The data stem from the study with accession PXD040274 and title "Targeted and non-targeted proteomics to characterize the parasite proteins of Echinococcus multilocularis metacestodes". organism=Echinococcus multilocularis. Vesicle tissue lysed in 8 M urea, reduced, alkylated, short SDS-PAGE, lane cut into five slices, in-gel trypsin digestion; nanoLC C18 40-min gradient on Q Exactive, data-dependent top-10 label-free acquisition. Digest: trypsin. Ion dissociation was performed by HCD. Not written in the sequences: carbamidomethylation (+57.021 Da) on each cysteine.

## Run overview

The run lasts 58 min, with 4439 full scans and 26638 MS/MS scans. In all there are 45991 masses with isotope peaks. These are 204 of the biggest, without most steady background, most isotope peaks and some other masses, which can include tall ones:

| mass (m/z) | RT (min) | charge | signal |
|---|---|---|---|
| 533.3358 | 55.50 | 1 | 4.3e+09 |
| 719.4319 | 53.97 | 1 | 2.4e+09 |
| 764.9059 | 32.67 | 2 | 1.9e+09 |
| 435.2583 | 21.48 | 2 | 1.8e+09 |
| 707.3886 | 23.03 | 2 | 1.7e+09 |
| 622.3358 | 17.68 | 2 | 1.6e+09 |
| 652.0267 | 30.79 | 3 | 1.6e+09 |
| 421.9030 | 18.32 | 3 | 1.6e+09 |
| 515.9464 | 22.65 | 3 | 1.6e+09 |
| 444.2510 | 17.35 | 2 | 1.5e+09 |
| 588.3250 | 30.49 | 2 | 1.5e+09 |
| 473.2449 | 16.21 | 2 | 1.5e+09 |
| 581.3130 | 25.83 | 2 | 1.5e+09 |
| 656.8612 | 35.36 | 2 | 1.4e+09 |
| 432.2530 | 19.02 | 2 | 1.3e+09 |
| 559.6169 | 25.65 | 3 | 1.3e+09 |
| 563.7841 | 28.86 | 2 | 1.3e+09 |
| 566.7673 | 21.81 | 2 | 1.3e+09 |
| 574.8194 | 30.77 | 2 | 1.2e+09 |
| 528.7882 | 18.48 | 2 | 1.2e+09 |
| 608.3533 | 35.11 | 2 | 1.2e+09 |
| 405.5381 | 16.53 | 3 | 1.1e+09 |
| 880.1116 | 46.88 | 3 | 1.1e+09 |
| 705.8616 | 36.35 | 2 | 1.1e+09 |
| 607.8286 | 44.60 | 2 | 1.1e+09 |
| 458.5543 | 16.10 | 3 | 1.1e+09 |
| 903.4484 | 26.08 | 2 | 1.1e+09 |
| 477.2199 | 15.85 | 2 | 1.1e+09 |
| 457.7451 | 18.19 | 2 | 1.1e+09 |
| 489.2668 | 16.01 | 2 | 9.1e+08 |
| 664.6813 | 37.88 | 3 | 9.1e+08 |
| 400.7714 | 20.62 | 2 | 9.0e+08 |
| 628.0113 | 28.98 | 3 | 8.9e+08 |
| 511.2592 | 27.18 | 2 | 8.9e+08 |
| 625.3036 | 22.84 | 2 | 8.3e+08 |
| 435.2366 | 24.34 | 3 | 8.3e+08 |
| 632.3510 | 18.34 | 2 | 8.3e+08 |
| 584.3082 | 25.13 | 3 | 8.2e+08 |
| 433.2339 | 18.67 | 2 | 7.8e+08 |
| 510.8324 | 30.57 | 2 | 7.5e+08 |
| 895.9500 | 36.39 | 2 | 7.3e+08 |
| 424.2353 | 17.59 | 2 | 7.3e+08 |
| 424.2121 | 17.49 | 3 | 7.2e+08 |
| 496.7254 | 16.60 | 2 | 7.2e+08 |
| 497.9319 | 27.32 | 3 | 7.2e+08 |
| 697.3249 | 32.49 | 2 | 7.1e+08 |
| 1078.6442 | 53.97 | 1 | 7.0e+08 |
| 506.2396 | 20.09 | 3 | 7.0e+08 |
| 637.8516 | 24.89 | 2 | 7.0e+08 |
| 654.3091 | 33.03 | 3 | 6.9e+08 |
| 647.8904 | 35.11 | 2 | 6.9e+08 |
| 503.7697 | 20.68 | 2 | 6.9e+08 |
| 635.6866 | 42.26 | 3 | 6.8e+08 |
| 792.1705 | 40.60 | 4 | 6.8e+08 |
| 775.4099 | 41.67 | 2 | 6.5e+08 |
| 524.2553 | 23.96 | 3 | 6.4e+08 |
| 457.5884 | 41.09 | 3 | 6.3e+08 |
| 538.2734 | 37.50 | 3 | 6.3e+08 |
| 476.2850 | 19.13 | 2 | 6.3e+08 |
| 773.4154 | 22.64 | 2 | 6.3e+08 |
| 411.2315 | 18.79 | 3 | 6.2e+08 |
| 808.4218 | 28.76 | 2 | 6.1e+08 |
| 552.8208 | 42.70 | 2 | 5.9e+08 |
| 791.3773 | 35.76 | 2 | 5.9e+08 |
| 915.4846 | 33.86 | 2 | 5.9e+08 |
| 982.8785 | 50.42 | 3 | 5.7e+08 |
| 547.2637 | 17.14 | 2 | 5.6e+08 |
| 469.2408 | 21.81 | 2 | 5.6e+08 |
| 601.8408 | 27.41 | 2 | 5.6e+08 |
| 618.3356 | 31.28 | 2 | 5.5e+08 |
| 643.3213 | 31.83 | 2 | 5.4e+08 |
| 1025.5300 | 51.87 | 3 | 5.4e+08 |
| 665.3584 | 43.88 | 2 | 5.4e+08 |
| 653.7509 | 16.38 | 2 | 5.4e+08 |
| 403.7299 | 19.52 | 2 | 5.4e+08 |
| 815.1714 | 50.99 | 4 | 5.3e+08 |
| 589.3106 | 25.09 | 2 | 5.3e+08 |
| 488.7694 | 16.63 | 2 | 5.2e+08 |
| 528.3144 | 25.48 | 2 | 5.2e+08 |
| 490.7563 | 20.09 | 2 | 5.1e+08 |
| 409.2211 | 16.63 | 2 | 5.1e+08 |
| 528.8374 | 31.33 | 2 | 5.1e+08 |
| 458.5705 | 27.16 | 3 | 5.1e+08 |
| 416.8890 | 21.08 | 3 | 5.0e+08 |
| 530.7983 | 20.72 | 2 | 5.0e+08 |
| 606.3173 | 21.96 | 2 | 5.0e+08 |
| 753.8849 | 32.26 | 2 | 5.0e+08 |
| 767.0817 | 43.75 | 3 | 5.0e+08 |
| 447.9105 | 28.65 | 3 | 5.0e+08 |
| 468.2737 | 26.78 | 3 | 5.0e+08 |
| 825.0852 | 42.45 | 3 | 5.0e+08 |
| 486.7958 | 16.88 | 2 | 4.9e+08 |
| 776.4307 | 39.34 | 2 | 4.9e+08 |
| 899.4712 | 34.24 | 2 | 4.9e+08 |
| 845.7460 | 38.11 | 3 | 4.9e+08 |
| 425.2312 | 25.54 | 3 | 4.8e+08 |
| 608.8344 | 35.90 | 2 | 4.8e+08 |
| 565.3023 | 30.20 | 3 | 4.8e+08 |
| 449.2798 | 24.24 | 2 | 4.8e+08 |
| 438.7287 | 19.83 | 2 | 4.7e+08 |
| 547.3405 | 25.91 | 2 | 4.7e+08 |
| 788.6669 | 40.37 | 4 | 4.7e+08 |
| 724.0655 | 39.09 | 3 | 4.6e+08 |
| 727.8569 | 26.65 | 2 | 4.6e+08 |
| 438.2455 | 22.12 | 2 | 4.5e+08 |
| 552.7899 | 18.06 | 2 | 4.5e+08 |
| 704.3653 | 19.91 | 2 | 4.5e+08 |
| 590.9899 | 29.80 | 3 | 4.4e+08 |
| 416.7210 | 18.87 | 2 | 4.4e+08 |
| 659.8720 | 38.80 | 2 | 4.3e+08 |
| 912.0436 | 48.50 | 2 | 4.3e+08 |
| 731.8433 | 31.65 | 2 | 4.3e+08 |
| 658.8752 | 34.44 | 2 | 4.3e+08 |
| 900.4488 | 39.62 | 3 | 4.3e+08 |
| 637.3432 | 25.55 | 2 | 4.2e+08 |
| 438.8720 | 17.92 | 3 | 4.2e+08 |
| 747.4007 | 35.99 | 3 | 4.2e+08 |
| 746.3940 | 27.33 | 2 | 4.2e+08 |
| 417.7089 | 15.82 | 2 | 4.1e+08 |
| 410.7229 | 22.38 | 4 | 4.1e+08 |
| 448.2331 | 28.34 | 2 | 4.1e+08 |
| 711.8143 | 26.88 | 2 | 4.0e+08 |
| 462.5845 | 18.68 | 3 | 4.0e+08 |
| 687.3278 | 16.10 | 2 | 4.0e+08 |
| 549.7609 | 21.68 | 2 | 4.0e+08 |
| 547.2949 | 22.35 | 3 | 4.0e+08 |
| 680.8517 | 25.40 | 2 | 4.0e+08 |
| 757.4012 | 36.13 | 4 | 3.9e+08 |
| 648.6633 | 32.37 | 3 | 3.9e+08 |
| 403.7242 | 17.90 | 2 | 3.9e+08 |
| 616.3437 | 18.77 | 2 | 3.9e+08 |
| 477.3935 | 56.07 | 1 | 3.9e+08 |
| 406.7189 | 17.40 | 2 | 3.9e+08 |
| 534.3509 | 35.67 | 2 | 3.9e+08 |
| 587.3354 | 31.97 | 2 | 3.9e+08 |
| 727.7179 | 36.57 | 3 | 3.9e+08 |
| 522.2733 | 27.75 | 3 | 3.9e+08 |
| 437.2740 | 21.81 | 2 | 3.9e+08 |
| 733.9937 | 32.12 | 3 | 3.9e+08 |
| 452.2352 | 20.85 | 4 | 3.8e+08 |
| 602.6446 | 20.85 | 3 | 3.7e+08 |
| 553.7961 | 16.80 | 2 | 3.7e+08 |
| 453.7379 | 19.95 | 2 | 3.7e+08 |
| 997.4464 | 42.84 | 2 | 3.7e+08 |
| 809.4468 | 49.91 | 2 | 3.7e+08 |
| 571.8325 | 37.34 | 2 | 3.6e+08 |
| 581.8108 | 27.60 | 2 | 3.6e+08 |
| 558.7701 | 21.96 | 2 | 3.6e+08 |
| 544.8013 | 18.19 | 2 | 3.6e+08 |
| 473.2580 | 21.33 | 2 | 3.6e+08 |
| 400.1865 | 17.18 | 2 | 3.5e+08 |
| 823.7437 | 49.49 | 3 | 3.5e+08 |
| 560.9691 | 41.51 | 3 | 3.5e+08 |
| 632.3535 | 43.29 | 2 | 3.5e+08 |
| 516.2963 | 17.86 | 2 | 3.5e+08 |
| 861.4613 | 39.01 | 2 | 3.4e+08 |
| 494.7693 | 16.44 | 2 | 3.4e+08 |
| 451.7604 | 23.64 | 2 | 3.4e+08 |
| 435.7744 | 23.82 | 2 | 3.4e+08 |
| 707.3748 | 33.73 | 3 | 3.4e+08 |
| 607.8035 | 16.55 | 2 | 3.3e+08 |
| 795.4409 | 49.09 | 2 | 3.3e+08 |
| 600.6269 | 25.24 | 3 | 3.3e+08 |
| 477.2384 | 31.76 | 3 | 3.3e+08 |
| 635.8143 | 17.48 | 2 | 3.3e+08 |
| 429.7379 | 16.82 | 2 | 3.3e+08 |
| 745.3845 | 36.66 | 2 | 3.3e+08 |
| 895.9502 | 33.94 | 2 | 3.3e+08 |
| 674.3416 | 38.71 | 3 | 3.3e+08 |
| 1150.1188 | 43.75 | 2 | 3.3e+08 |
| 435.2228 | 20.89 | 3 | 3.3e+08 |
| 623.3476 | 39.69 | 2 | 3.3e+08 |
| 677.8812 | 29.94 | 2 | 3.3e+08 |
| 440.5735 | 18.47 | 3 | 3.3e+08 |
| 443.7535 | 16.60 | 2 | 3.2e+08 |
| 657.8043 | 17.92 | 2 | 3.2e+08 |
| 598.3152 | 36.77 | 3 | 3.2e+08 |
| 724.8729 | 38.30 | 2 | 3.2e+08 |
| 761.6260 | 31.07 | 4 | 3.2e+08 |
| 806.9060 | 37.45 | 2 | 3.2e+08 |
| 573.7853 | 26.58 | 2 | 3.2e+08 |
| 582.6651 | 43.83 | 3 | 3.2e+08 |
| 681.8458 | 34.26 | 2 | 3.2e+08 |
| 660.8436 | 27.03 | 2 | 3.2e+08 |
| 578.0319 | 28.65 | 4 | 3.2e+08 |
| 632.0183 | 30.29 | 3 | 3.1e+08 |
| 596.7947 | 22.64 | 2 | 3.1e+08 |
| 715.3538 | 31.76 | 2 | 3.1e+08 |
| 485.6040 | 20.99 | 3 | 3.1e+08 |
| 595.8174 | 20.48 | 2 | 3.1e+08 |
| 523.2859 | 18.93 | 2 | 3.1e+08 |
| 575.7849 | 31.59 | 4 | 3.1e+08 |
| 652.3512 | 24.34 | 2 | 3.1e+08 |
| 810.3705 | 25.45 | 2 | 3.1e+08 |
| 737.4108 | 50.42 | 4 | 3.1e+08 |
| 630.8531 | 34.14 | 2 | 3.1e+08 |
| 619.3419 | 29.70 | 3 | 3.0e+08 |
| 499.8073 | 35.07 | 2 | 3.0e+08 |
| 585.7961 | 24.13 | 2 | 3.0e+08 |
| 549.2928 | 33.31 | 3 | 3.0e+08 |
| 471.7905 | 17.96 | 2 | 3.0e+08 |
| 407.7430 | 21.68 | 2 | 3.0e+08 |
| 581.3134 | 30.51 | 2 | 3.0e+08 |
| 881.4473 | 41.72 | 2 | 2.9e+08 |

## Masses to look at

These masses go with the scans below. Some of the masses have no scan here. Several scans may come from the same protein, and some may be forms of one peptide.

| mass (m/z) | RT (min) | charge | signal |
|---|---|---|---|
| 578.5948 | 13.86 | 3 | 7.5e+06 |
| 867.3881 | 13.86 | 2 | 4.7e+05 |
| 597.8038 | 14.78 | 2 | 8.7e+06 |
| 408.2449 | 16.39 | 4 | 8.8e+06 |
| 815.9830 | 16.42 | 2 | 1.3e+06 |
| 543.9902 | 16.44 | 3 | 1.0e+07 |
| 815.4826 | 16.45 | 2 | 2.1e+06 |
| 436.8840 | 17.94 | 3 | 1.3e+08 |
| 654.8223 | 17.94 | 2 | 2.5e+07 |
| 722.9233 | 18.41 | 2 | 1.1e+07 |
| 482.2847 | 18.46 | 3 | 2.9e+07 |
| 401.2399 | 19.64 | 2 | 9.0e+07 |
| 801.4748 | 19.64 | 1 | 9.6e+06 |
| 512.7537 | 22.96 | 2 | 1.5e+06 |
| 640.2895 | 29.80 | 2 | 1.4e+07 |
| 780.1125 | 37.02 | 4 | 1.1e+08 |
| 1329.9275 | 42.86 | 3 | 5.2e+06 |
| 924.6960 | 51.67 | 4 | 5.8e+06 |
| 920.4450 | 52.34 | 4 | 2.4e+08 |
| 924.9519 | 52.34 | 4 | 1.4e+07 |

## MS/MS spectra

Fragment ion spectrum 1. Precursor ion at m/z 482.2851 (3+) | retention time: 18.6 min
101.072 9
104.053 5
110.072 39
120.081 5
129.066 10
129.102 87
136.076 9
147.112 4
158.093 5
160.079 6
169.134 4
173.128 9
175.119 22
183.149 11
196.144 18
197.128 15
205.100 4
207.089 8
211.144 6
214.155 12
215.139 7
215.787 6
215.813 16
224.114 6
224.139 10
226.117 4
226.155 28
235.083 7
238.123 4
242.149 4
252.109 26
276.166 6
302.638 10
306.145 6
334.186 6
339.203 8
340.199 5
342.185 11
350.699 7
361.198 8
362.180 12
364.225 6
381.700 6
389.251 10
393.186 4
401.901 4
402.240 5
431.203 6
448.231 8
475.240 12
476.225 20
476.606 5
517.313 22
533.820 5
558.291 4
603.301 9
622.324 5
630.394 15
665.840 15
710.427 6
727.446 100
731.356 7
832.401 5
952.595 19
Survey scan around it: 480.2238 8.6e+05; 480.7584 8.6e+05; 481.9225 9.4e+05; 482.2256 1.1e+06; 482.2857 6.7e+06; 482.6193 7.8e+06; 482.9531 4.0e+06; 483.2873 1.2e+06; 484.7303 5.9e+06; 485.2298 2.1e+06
Ranked matches:
- QIHNPKPLQITR, probability 99%
Protein: Sh3 containing grb2 protein 3 (EmuJ_000903800, A0A068YDL5)
Identified fragments: a1 101.07, immonium H 110.07, y1-NH3 158.09, y1 175.12, internal PL-CO 183.15, internal IT-H2O 197.13, internal PL 211.14, a2 214.16, internal IT 215.14, internal HN-CO 224.11, b2-H2O 224.14, internal PK 226.16, b4-H2O 2+ 238.12, b2 242.15, internal HN 252.11, y2 276.17, internal PLQ 339.20, internal NPK 340.20, b6-H2O 2+ 350.70, b3-H2O 361.20, b3-NH3 362.18, y6 2+ 364.23, y3 389.25, y10 3+ 401.90, b4-H2O 475.24, b4-NH3 476.23, precursor-NH3 3+ 476.61, y4 517.31, y9 2+ 533.82, y5 630.39, y6 727.45, y8 952.60

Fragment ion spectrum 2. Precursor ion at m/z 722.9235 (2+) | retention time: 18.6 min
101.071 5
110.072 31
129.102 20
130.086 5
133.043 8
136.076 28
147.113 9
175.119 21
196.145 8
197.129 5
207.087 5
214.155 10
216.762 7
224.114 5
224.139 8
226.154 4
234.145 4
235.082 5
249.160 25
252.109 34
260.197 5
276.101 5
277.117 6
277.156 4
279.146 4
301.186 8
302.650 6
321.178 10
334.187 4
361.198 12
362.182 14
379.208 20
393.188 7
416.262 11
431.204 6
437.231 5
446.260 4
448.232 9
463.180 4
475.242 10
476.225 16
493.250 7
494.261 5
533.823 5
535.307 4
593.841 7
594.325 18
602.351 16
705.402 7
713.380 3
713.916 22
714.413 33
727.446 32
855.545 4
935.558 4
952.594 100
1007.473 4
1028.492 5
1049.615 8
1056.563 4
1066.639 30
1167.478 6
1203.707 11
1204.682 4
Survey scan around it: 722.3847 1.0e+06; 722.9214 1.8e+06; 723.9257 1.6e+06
The same neutral mass as scan 1, at another charge and at about the same time. The peaks in common include that scan's y1, y6, y8 and y9 2+.
Ranked matches:
- QIHNPKPLQITR, probability 99%
Protein: Sh3 containing grb2 protein 3 (EmuJ_000903800, A0A068YDL5)
Identified fragments: a1 101.07, immonium H 110.07, y1 175.12, a2 214.16, internal HN-CO 224.11, b2-H2O 224.14, internal PK 226.15, internal HN 252.11, b3-H2O 361.20, b3-NH3 362.18, b3 379.21, b4-H2O 475.24, b4-NH3 476.23, b4 493.25, y9 2+ 533.82, y10-NH3 2+ 593.84, y10 2+ 602.35, precursor-H2O 2+ 713.92, precursor-NH3 2+ 714.41, y6 727.45, y7 855.55, y8 952.59, y9-NH3 1049.62, y9 1066.64, y10 1203.71

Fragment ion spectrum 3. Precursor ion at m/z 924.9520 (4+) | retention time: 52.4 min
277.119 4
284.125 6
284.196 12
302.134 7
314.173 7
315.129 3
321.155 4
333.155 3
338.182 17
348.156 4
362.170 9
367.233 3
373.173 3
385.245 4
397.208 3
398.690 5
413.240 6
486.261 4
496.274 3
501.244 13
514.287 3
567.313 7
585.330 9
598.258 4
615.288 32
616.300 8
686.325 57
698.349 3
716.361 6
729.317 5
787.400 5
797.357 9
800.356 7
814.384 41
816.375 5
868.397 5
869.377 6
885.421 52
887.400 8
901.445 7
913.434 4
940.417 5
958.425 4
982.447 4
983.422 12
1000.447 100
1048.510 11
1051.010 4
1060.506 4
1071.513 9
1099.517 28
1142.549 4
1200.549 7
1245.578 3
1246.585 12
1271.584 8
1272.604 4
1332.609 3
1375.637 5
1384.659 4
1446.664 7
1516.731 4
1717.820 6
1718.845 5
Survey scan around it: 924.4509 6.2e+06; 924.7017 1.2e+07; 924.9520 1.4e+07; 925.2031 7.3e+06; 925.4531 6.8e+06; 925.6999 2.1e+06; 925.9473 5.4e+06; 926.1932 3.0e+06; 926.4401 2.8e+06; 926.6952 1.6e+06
Ranked matches:
- VLAETAMANFLASDFEH[+15.9949]ISALAEFVDAQANYYR with an M+3 precursor, probability 90%
Protein: Sh3 containing grb2 protein 3 (EmuJ_000903800, A0A068YDL5)
Identified fragments: internal FE 277.12, internal AET-H2O 284.13, b3 284.20, internal AET 302.13, internal LAE 314.17, internal DAQ 315.13, y2-NH3 321.16, internal ANF 333.16, y2 338.18, internal AEF 348.16, internal FVD 362.17, internal AETA 373.17, a4 385.25, b4 413.24, b5-H2O 496.27, y3 501.24, b5 514.29, b6-H2O 567.31, y4-NH3 598.26, y4 615.29, y5 686.33, b7-H2O 698.35, b7 716.36, b8 787.40, y6-NH3 797.36, y6 814.38, y7-NH3 868.40, y7 885.42, b9 901.45, y8-NH3 983.42, y8 1000.45, b10 1048.51, y9 1099.52, y10 1246.59, y11 1375.64, y12 1446.66, y15 1717.82

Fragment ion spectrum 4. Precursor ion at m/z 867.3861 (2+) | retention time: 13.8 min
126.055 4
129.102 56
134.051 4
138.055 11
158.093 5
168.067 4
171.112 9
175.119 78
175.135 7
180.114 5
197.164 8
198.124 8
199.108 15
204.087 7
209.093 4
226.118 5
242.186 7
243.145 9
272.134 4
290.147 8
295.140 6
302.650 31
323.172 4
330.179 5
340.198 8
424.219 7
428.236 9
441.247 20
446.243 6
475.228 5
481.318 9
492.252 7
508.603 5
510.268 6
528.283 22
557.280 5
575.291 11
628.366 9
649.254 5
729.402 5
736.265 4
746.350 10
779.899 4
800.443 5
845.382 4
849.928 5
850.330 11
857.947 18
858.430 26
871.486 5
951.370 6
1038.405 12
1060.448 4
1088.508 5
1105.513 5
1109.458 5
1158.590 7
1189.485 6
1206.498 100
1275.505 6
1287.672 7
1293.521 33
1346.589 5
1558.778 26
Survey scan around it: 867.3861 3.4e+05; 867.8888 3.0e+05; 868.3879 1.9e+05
Ranked matches:
- TPNKSPASTGGSGPCCR, probability 99%
Protein: Sh3 containing grb2 protein 3 (EmuJ_000903800, A0A068YDL5)
Identified fragments: y1-NH3 158.09, a2 171.11, y1 175.12, b2 199.11, internal NK 243.15, b3-H2O 295.14, internal NKS 330.18, internal PNK 340.20, b4-NH3 424.22, b4 441.25, b5-H2O 510.27, b5 528.28, y5 649.25, y8 850.33, y9 951.37, y10 1038.41, y11 1109.46, y12-NH3 1189.49, y12 1206.50, y13-H2O 1275.51, y13 1293.52

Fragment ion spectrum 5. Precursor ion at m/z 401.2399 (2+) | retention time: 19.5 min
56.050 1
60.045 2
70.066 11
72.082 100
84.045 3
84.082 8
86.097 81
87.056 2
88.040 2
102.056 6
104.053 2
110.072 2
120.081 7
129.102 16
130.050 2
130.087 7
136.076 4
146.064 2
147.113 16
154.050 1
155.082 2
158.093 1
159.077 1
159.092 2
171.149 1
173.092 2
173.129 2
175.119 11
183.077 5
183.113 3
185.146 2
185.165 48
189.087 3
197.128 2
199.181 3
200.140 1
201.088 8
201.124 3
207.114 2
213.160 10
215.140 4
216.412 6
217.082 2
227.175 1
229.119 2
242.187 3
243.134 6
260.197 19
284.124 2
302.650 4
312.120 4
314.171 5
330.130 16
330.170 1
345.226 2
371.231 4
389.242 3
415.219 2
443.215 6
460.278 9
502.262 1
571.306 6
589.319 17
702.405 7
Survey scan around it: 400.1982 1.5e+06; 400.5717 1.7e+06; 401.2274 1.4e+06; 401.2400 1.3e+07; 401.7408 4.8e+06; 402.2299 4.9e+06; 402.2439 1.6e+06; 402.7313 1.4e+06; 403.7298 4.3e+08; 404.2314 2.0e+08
Ranked matches:
- VLEAEIK, probability 99%
Protein: Sh3 containing grb2 protein 3 (EmuJ_000903800, A0A068YDL5)
Identified fragments: immonium V 72.08, immonium E-H2O 84.05, immonium K-NH3 84.08, immonium L/I 86.10, immonium E 102.06, y1-H2O 129.10, y1-NH3 130.09, y1 147.11, internal EA-CO 173.09, internal EA-H2O 183.08, a2 185.17, internal EA 201.09, b2 213.16, internal LE-CO 215.14, y2-H2O 242.19, internal LE 243.13, y2 260.20, internal EAE-H2O 312.12, internal LEA 314.17, internal EAE 330.13, y3-H2O 371.23, y3 389.24, internal LEAE 443.22, y4 460.28, y5-H2O 571.31, y5 589.32, y6 702.41

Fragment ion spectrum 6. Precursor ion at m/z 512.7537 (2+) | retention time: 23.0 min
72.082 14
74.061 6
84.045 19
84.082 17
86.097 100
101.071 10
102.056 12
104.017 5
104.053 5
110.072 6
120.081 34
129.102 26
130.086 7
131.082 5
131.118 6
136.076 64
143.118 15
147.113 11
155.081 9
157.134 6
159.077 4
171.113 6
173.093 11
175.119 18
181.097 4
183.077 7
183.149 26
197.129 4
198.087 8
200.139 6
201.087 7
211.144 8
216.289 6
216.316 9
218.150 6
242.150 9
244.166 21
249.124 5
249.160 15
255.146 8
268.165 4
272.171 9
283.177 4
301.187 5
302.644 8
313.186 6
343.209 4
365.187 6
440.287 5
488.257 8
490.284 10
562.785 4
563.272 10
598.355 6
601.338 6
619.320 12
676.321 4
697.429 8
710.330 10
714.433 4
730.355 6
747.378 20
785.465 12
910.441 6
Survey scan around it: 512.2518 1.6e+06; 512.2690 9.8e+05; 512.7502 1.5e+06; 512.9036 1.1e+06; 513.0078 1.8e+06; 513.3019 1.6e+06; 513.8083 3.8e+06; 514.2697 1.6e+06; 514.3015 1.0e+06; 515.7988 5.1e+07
Ranked matches: unassigned

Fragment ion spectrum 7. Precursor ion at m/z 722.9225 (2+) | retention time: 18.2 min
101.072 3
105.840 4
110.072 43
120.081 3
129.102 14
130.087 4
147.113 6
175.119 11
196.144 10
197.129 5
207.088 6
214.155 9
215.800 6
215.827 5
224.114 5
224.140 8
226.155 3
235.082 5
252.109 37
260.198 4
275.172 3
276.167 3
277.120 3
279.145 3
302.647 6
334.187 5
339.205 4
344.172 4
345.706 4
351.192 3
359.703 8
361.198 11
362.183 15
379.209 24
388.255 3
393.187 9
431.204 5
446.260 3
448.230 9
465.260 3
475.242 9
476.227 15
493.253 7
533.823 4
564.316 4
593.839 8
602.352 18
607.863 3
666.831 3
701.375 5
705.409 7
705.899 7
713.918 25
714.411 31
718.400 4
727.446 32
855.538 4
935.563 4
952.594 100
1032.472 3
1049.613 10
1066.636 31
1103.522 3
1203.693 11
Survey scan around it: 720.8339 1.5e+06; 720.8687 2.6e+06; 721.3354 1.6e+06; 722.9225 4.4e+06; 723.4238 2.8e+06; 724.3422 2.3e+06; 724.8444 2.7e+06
Same precursor as scan 2 and at about the same time. Shared peaks include scan 2's y1, y6, y7, y8, y9, y9 2+, y10 and y10 2+.
Ranked matches:
- QIHNPKPLQITR, probability 99%
Protein: Sh3 containing grb2 protein 3 (EmuJ_000903800, A0A068YDL5)
Identified fragments: a1 101.07, immonium H 110.07, y1 175.12, a2 214.16, internal HN-CO 224.11, b2-H2O 224.14, internal PK 226.16, internal HN 252.11, y2 276.17, internal PLQ 339.21, b6-NH3 2+ 351.19, b6 2+ 359.70, b3-H2O 361.20, b3-NH3 362.18, b3 379.21, a4 465.26, b4-H2O 475.24, b4-NH3 476.23, b4 493.25, y9 2+ 533.82, y10-NH3 2+ 593.84, y10 2+ 602.35, b6-NH3 701.38, precursor-H2O 2+ 713.92, precursor-NH3 2+ 714.41, b6 718.40, y6 727.45, y7 855.54, y8-NH3 935.56, y8 952.59, y9-NH3 1049.61, y9 1066.64, y10 1203.69

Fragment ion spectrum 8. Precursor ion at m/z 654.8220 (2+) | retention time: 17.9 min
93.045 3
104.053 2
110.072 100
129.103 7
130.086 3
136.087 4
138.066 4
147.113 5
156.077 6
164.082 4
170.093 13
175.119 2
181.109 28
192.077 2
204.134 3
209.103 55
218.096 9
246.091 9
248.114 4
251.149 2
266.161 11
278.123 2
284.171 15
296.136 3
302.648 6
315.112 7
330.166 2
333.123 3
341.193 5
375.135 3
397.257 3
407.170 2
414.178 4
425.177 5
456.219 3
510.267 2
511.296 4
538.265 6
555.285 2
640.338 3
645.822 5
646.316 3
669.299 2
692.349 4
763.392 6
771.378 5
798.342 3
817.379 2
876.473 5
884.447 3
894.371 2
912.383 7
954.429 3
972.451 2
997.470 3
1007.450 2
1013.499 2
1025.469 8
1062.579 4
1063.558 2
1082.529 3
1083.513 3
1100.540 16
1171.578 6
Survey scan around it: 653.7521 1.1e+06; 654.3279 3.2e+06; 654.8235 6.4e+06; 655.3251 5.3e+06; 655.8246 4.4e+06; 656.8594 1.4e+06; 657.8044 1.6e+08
Ranked matches:
- HASEIMENLHK, probability 99%
Protein: Sh3 containing grb2 protein 3 (EmuJ_000903800, A0A068YDL5)
Identified fragments: immonium M 104.05, immonium H 110.07, y1-H2O 129.10, y1-NH3 130.09, y1 147.11, a2 181.11, b2 209.10, internal LH 251.15, y2-H2O 266.16, b3-H2O 278.12, y2 284.17, b3 296.14, internal SEI 330.17, internal MEN 375.14, y3 397.26, b4-H2O 407.17, b4 425.18, a5 510.27, y4 511.30, b5 538.27, y5 640.34, precursor-H2O 2+ 645.82, precursor-NH3 2+ 646.32, b6 669.30, y6 771.38, b7 798.34, b8-H2O 894.37, b8 912.38, a9 997.47, b9-H2O 1007.45, y8 1013.50, b9 1025.47, y9-H2O 1082.53, y9-NH3 1083.51, y9 1100.54, y10 1171.58

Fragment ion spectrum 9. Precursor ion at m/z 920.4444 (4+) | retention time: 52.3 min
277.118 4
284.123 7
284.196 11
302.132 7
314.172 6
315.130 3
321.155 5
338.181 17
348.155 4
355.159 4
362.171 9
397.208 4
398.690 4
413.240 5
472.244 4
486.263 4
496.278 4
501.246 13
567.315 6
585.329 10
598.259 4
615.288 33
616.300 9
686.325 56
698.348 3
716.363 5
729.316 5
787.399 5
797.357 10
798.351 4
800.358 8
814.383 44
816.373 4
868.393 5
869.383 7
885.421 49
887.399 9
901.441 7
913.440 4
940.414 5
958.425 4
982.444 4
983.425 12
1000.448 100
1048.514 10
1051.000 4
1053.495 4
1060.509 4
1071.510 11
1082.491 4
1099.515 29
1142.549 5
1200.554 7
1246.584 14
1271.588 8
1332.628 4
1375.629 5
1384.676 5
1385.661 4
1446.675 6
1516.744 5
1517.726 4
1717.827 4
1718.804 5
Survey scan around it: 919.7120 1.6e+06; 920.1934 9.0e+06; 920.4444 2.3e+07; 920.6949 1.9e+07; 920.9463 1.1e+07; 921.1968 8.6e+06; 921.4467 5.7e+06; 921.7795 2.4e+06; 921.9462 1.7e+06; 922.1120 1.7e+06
Ranked matches:
- VLAETAMANFLASDFEHISALAEFVDAQANYYR with an M+1 precursor, probability 98%
Protein: Sh3 containing grb2 protein 3 (EmuJ_000903800, A0A068YDL5)
Identified fragments: internal FE 277.12, internal AET-H2O 284.12, b3 284.20, internal AET 302.13, internal LAE 314.17, internal DAQ 315.13, y2-NH3 321.16, y2 338.18, internal AEF 348.16, internal FVD 362.17, b4 413.24, b5-H2O 496.28, y3 501.25, b6-H2O 567.32, b6 585.33, y4-NH3 598.26, y4 615.29, y5 686.33, b7-H2O 698.35, b7 716.36, b8 787.40, y6-NH3 797.36, y6 814.38, y7-NH3 868.39, y7 885.42, b9 901.44, y8-H2O 982.44, y8-NH3 983.43, y8 1000.45, b10 1048.51, b20-H2O 2+ 1051.00, y9-NH3 1082.49, y9 1099.52, y10 1246.58, y11 1375.63, y12 1446.68, y15 1717.83

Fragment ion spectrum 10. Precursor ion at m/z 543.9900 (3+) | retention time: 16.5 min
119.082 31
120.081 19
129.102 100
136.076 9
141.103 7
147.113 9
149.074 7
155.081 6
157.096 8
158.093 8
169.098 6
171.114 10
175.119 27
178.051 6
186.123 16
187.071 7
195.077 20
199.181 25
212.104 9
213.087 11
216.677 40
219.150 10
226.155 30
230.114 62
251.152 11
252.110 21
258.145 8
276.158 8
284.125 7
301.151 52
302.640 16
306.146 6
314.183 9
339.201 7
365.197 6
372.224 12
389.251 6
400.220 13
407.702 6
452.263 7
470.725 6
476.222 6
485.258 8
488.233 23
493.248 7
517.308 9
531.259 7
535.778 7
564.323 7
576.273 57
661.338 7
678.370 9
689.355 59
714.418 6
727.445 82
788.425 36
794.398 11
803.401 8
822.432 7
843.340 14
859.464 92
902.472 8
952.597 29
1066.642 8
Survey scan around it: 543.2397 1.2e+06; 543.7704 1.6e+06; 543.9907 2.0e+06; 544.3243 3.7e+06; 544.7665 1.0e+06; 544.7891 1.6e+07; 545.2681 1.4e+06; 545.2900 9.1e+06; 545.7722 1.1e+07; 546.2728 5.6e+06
Relative to scan 1, this peptide measures about 185.11 Da heavier. Recurring here: scan 1's y1, y3, y4, y6 and y8.
Ranked matches:
- GKQIHNPKPLQITR, probability 99%
Protein: Sh3 containing grb2 protein 3 (EmuJ_000903800, A0A068YDL5)
Identified fragments: y1-NH3 158.09, b2-NH3 169.10, y1 175.12, b2 186.12, b3 314.18, internal PLQ 339.20, internal IHN 365.20, y3-NH3 372.22, y3 389.25, b8 2+ 452.26, internal QIHN 493.25, y4 517.31, b5 564.32, b6-NH3 661.34, b6 678.37, y12-NH3 2+ 714.42, y6 727.45, y8 952.60, y9 1066.64

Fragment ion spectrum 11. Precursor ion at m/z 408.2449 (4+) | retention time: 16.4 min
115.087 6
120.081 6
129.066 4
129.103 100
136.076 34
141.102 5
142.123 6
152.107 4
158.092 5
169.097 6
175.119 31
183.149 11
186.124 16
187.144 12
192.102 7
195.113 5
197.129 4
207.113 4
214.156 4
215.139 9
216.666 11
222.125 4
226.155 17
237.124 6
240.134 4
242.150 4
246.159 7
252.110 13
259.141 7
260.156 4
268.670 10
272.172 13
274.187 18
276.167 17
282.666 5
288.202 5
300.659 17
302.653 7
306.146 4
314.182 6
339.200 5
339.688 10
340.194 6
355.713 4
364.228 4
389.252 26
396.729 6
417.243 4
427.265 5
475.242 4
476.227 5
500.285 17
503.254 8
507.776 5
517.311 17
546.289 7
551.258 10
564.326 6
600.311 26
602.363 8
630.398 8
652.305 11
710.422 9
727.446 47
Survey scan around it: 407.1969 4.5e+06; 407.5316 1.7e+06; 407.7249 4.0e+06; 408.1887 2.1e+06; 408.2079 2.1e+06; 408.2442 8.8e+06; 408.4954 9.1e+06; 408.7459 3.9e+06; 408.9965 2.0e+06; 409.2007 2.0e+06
Same neutral mass as scan 10, in a different charge state and at about the same time. Recurring here: that scan's b2, b3, b5, y1, y3, y4 and y6.
Ranked matches:
- GKQIHNPKPLQITR, probability 99%
Protein: Sh3 containing grb2 protein 3 (EmuJ_000903800, A0A068YDL5)
Identified fragments: y1-NH3 158.09, b2-NH3 169.10, y1 175.12, b2 186.12, y2 276.17, b5 2+ 282.67, b3 314.18, b6 2+ 339.69, y6-NH3 2+ 355.71, y6 2+ 364.23, y3 389.25, b4 427.27, y4-NH3 500.29, y4 517.31, b5 564.33, y5 630.40, y6-NH3 710.42, y6 727.45

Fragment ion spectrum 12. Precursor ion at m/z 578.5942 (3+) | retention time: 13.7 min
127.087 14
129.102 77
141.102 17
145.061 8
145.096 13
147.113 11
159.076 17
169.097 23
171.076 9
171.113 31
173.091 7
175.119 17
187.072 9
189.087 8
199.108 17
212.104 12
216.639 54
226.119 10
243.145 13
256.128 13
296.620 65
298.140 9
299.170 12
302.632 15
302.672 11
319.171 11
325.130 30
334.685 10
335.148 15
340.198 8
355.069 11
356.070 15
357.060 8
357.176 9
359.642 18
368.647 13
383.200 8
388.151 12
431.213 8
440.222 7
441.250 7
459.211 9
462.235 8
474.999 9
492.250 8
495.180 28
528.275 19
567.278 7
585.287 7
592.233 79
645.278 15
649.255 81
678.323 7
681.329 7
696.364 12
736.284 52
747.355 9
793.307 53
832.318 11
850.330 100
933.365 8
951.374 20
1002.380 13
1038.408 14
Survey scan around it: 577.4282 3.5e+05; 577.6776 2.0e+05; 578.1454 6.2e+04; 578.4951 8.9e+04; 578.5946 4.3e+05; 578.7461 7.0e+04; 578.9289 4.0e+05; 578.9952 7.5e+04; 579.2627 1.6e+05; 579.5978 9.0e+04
Same neutral mass as scan 4, at another charge and at about the same time. The peaks in common include that scan's b2, b4, b5, y1, y5, y8, y9 and y10.
Ranked matches:
- TPNKSPASTGGSGPCCR, probability 99%
Protein: Sh3 containing grb2 protein 3 (EmuJ_000903800, A0A068YDL5)
Identified fragments: internal PA-CO 141.10, internal GS 145.06, internal AS 159.08, internal PA 169.10, internal ST-H2O 171.08, a2 171.11, y1 175.12, internal ST 189.09, b2 199.11, internal PN 212.10, internal NK 243.15, b5-NH3 2+ 256.13, y4 2+ 296.62, y5 2+ 325.13, y2 335.15, internal PNK 340.20, internal PAST 357.18, y6-H2O 2+ 359.64, y6 2+ 368.65, b8-H2O 2+ 383.20, y7-H2O 2+ 388.15, b4 441.25, b10-H2O 2+ 462.24, y3 495.18, b5 528.28, y4 592.23, y5 649.26, b7 696.36, y6 736.28, y7 793.31, y8-H2O 832.32, y8 850.33, y9-H2O 933.37, y9 951.37, y10 1038.41

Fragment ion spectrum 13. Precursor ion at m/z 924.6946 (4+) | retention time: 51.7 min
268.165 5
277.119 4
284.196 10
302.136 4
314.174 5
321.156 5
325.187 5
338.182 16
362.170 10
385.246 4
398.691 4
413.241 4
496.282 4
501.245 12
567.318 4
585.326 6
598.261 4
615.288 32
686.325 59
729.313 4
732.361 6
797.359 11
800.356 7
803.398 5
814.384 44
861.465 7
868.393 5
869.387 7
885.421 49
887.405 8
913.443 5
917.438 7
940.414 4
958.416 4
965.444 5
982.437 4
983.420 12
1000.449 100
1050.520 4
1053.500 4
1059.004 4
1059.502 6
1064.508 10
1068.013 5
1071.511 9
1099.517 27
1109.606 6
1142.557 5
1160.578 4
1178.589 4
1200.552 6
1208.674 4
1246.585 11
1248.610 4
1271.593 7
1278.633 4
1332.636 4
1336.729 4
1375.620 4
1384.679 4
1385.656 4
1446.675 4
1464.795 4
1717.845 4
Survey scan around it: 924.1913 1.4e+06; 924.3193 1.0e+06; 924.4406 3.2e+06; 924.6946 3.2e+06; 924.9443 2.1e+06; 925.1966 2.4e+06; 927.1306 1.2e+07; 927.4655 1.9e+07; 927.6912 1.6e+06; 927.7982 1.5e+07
Ranked matches:
- VLAETAM[+15.9949]ANFLASDFEHISALAEFVDAQANYYR with an M+2 precursor, probability 99%
Protein: Sh3 containing grb2 protein 3 (EmuJ_000903800, A0A068YDL5)
Identified fragments: internal FE 277.12, b3 284.20, internal AET 302.14, y2-NH3 321.16, y2 338.18, internal FVD 362.17, a4 385.25, b4 413.24, y3 501.25, b6-H2O 567.32, b6 585.33, y4-NH3 598.26, y4 615.29, y5 686.33, b7 732.36, y6-NH3 797.36, b8 803.40, y6 814.38, y7-NH3 868.39, y7 885.42, b9 917.44, y8-H2O 982.44, y8-NH3 983.42, y8 1000.45, b20-H2O 2+ 1059.00, b20-NH3 2+ 1059.50, b10 1064.51, b20 2+ 1068.01, y9 1099.52, y10 1246.59, y11 1375.62, y12 1446.68

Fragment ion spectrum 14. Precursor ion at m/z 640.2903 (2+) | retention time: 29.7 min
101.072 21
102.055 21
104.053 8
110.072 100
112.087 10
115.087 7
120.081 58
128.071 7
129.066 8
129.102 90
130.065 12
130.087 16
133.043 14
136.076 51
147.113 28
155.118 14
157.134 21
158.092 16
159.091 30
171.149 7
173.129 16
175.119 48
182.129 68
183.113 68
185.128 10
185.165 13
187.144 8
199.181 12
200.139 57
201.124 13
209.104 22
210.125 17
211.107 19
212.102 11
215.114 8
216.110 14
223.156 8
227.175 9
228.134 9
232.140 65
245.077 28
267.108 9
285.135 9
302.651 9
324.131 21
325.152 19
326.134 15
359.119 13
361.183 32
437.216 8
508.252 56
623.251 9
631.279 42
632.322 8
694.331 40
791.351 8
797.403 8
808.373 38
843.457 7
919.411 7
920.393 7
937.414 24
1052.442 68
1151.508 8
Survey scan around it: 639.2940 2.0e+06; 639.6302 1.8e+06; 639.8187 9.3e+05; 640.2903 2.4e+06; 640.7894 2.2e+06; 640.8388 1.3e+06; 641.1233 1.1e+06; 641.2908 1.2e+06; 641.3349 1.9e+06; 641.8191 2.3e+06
Ranked matches:
- QVDENWFEGR, probability 99%
Protein: Sh3 containing grb2 protein 3 (EmuJ_000903800, A0A068YDL5)
Identified fragments: a1 101.07, immonium E 102.06, immonium R-NH3 112.09, immonium F 120.08, y1-NH3 158.09, immonium W 159.09, y1 175.12, a2 200.14, b2-H2O 210.13, b2-NH3 211.11, y2-NH3 215.11, b2 228.13, y2 232.14, internal DE 245.08, b3-H2O 325.15, b3-NH3 326.13, internal DEN 359.12, y3 361.18, y4 508.25, precursor-H2O 2+ 631.28, y5 694.33, y6-NH3 791.35, y6 808.37, y7-NH3 920.39, y7 937.41, y8 1052.44, y9 1151.51

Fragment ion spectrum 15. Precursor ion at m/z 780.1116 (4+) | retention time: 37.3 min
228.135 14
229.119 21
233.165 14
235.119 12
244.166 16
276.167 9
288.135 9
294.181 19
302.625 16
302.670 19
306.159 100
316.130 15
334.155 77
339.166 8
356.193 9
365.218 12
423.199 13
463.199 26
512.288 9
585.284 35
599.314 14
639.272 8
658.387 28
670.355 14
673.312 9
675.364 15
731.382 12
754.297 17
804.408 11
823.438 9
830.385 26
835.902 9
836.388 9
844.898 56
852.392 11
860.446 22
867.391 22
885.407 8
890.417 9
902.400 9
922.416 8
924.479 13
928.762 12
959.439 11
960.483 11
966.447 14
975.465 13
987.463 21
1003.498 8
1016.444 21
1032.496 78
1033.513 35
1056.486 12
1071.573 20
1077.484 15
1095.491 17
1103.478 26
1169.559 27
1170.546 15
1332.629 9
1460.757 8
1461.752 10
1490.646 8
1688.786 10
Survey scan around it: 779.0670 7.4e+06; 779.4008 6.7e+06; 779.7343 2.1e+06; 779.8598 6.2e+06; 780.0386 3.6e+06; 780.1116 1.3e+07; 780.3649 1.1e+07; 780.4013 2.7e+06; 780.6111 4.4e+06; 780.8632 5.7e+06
Ranked matches: no confident match

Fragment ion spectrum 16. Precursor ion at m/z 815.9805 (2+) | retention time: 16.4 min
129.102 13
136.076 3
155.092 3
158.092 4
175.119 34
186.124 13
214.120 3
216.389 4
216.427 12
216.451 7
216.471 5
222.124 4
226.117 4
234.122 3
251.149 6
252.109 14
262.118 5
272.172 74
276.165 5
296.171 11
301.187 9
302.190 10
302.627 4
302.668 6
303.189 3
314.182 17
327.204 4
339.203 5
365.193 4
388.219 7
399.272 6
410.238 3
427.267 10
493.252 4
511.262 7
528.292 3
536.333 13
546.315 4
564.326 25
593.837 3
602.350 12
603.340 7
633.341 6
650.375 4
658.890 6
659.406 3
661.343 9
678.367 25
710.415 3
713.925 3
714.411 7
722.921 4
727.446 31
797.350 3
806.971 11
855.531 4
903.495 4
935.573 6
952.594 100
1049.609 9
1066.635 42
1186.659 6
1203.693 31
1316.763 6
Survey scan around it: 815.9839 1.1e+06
Ranked matches:
- GKQIHNPKPLQITR with an M+1 precursor, probability 99%
Protein: Sh3 containing grb2 protein 3 (EmuJ_000903800, A0A068YDL5)
Identified fragments: y1-NH3 158.09, y1 175.12, b2 186.12, internal IH 251.15, internal HN 252.11, y2 276.17, b3-H2O 296.17, b3 314.18, internal PLQ 339.20, internal IHN 365.19, a4 399.27, b4-NH3 410.24, b4 427.27, internal QIHN 493.25, a5 536.33, b5-H2O 546.32, b5 564.33, y10-NH3 2+ 593.84, y10 2+ 602.35, y11-NH3 2+ 650.38, y11 2+ 658.89, b6-NH3 661.34, b6 678.37, y6-NH3 710.42, y12-H2O 2+ 713.93, y12-NH3 2+ 714.41, y12 2+ 722.92, y6 727.45, precursor-NH3 2+ 806.97, y7 855.53, y8-NH3 935.57, y8 952.59, y9-NH3 1049.61, y9 1066.64, y10-NH3 1186.66, y10 1203.69, y11 1316.76

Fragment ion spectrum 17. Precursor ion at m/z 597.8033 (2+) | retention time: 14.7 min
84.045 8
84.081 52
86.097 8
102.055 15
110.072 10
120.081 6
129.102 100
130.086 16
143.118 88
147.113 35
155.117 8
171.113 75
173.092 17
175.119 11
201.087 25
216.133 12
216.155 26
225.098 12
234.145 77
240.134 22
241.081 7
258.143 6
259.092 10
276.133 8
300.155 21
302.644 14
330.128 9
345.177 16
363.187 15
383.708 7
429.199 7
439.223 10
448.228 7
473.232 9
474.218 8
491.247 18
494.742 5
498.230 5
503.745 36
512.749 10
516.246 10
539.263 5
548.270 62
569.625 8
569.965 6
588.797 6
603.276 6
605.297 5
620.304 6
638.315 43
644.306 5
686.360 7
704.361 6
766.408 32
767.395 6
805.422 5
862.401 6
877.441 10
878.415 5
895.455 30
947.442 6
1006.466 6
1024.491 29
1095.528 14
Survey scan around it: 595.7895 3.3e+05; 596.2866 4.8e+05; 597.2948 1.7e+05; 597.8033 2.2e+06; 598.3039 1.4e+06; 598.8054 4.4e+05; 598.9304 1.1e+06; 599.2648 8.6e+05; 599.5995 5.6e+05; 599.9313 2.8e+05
Ranked matches:
- VAEEKFQESK, probability 99%
Protein: Sh3 containing grb2 protein 3 (EmuJ_000903800, A0A068YDL5)
Identified fragments: immonium E-H2O 84.05, immonium K-NH3 84.08, immonium E 102.06, immonium F 120.08, y1-H2O 129.10, y1-NH3 130.09, a2 143.12, y1 147.11, b2 171.11, internal AE-CO 173.09, internal AE 201.09, y2-H2O 216.13, y2 234.15, internal EK-H2O 240.13, internal EE-H2O 241.08, internal EK 258.14, internal EE 259.09, internal FQ 276.13, b3 300.16, internal AEE 330.13, y3-H2O 345.18, y3 363.19, y6 2+ 383.71, b4 429.20, y7-H2O 2+ 439.22, y7 2+ 448.23, y4-H2O 473.23, y4-NH3 474.22, y4 491.25, y8-H2O 2+ 503.75, y8 2+ 512.75, y9-H2O 2+ 539.26, y9 2+ 548.27, precursor-H2O 2+ 588.80, y5-H2O 620.30, y5 638.32, b6 704.36, y6 766.41, y7-H2O 877.44, y7 895.46, y8 1024.49, y9 1095.53

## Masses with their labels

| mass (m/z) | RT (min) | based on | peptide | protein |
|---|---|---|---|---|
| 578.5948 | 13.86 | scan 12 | TPNKSPASTGGSGPCCR | Sh3 containing grb2 protein 3 (A0A068YDL5) |
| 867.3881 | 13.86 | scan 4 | TPNKSPASTGGSGPCCR | Sh3 containing grb2 protein 3 (A0A068YDL5) |
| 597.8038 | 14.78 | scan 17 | VAEEKFQESK | Sh3 containing grb2 protein 3 (A0A068YDL5) |
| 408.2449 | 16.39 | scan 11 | GKQIHNPKPLQITR | Sh3 containing grb2 protein 3 (A0A068YDL5) |
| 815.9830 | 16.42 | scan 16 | GKQIHNPKPLQITR with an M+1 precursor | Sh3 containing grb2 protein 3 (A0A068YDL5) |
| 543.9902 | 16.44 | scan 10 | GKQIHNPKPLQITR | Sh3 containing grb2 protein 3 (A0A068YDL5) |
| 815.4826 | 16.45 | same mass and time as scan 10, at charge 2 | GKQIHNPKPLQITR | Sh3 containing grb2 protein 3 (A0A068YDL5) |
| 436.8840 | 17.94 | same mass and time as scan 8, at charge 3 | HASEIMENLHK | Sh3 containing grb2 protein 3 (A0A068YDL5) |
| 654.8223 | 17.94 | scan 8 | HASEIMENLHK | Sh3 containing grb2 protein 3 (A0A068YDL5) |
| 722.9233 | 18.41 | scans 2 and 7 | QIHNPKPLQITR | Sh3 containing grb2 protein 3 (A0A068YDL5) |
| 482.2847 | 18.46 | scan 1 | QIHNPKPLQITR | Sh3 containing grb2 protein 3 (A0A068YDL5) |
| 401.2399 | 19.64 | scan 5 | VLEAEIK | Sh3 containing grb2 protein 3 (A0A068YDL5) |
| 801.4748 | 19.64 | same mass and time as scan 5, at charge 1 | VLEAEIK | Sh3 containing grb2 protein 3 (A0A068YDL5) |
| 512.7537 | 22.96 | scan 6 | unlabelled | - |
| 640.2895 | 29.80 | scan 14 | QVDENWFEGR | Sh3 containing grb2 protein 3 (A0A068YDL5) |
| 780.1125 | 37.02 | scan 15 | unlabelled | - |
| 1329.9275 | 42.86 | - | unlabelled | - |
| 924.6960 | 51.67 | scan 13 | VLAETAM[+15.9949]ANFLASDFEHISALAEFVDAQANYYR with an M+2 precursor | Sh3 containing grb2 protein 3 (A0A068YDL5) |
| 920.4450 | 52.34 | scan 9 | VLAETAMANFLASDFEHISALAEFVDAQANYYR with an M+1 precursor | Sh3 containing grb2 protein 3 (A0A068YDL5) |
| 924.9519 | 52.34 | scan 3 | VLAETAMANFLASDFEH[+15.9949]ISALAEFVDAQANYYR with an M+3 precursor | Sh3 containing grb2 protein 3 (A0A068YDL5) |

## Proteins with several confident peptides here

- Scans 1, 2, 3, 4, 5, 7, 8, 9, 10, 11, 12, 13, 14, 16 and 17: 8 peptides of Sh3 containing grb2 protein 3 (EmuJ_000903800, A0A068YDL5). These scans cover residues 188-248, 261-274, 292-308 and 334-343 of its 422 residues.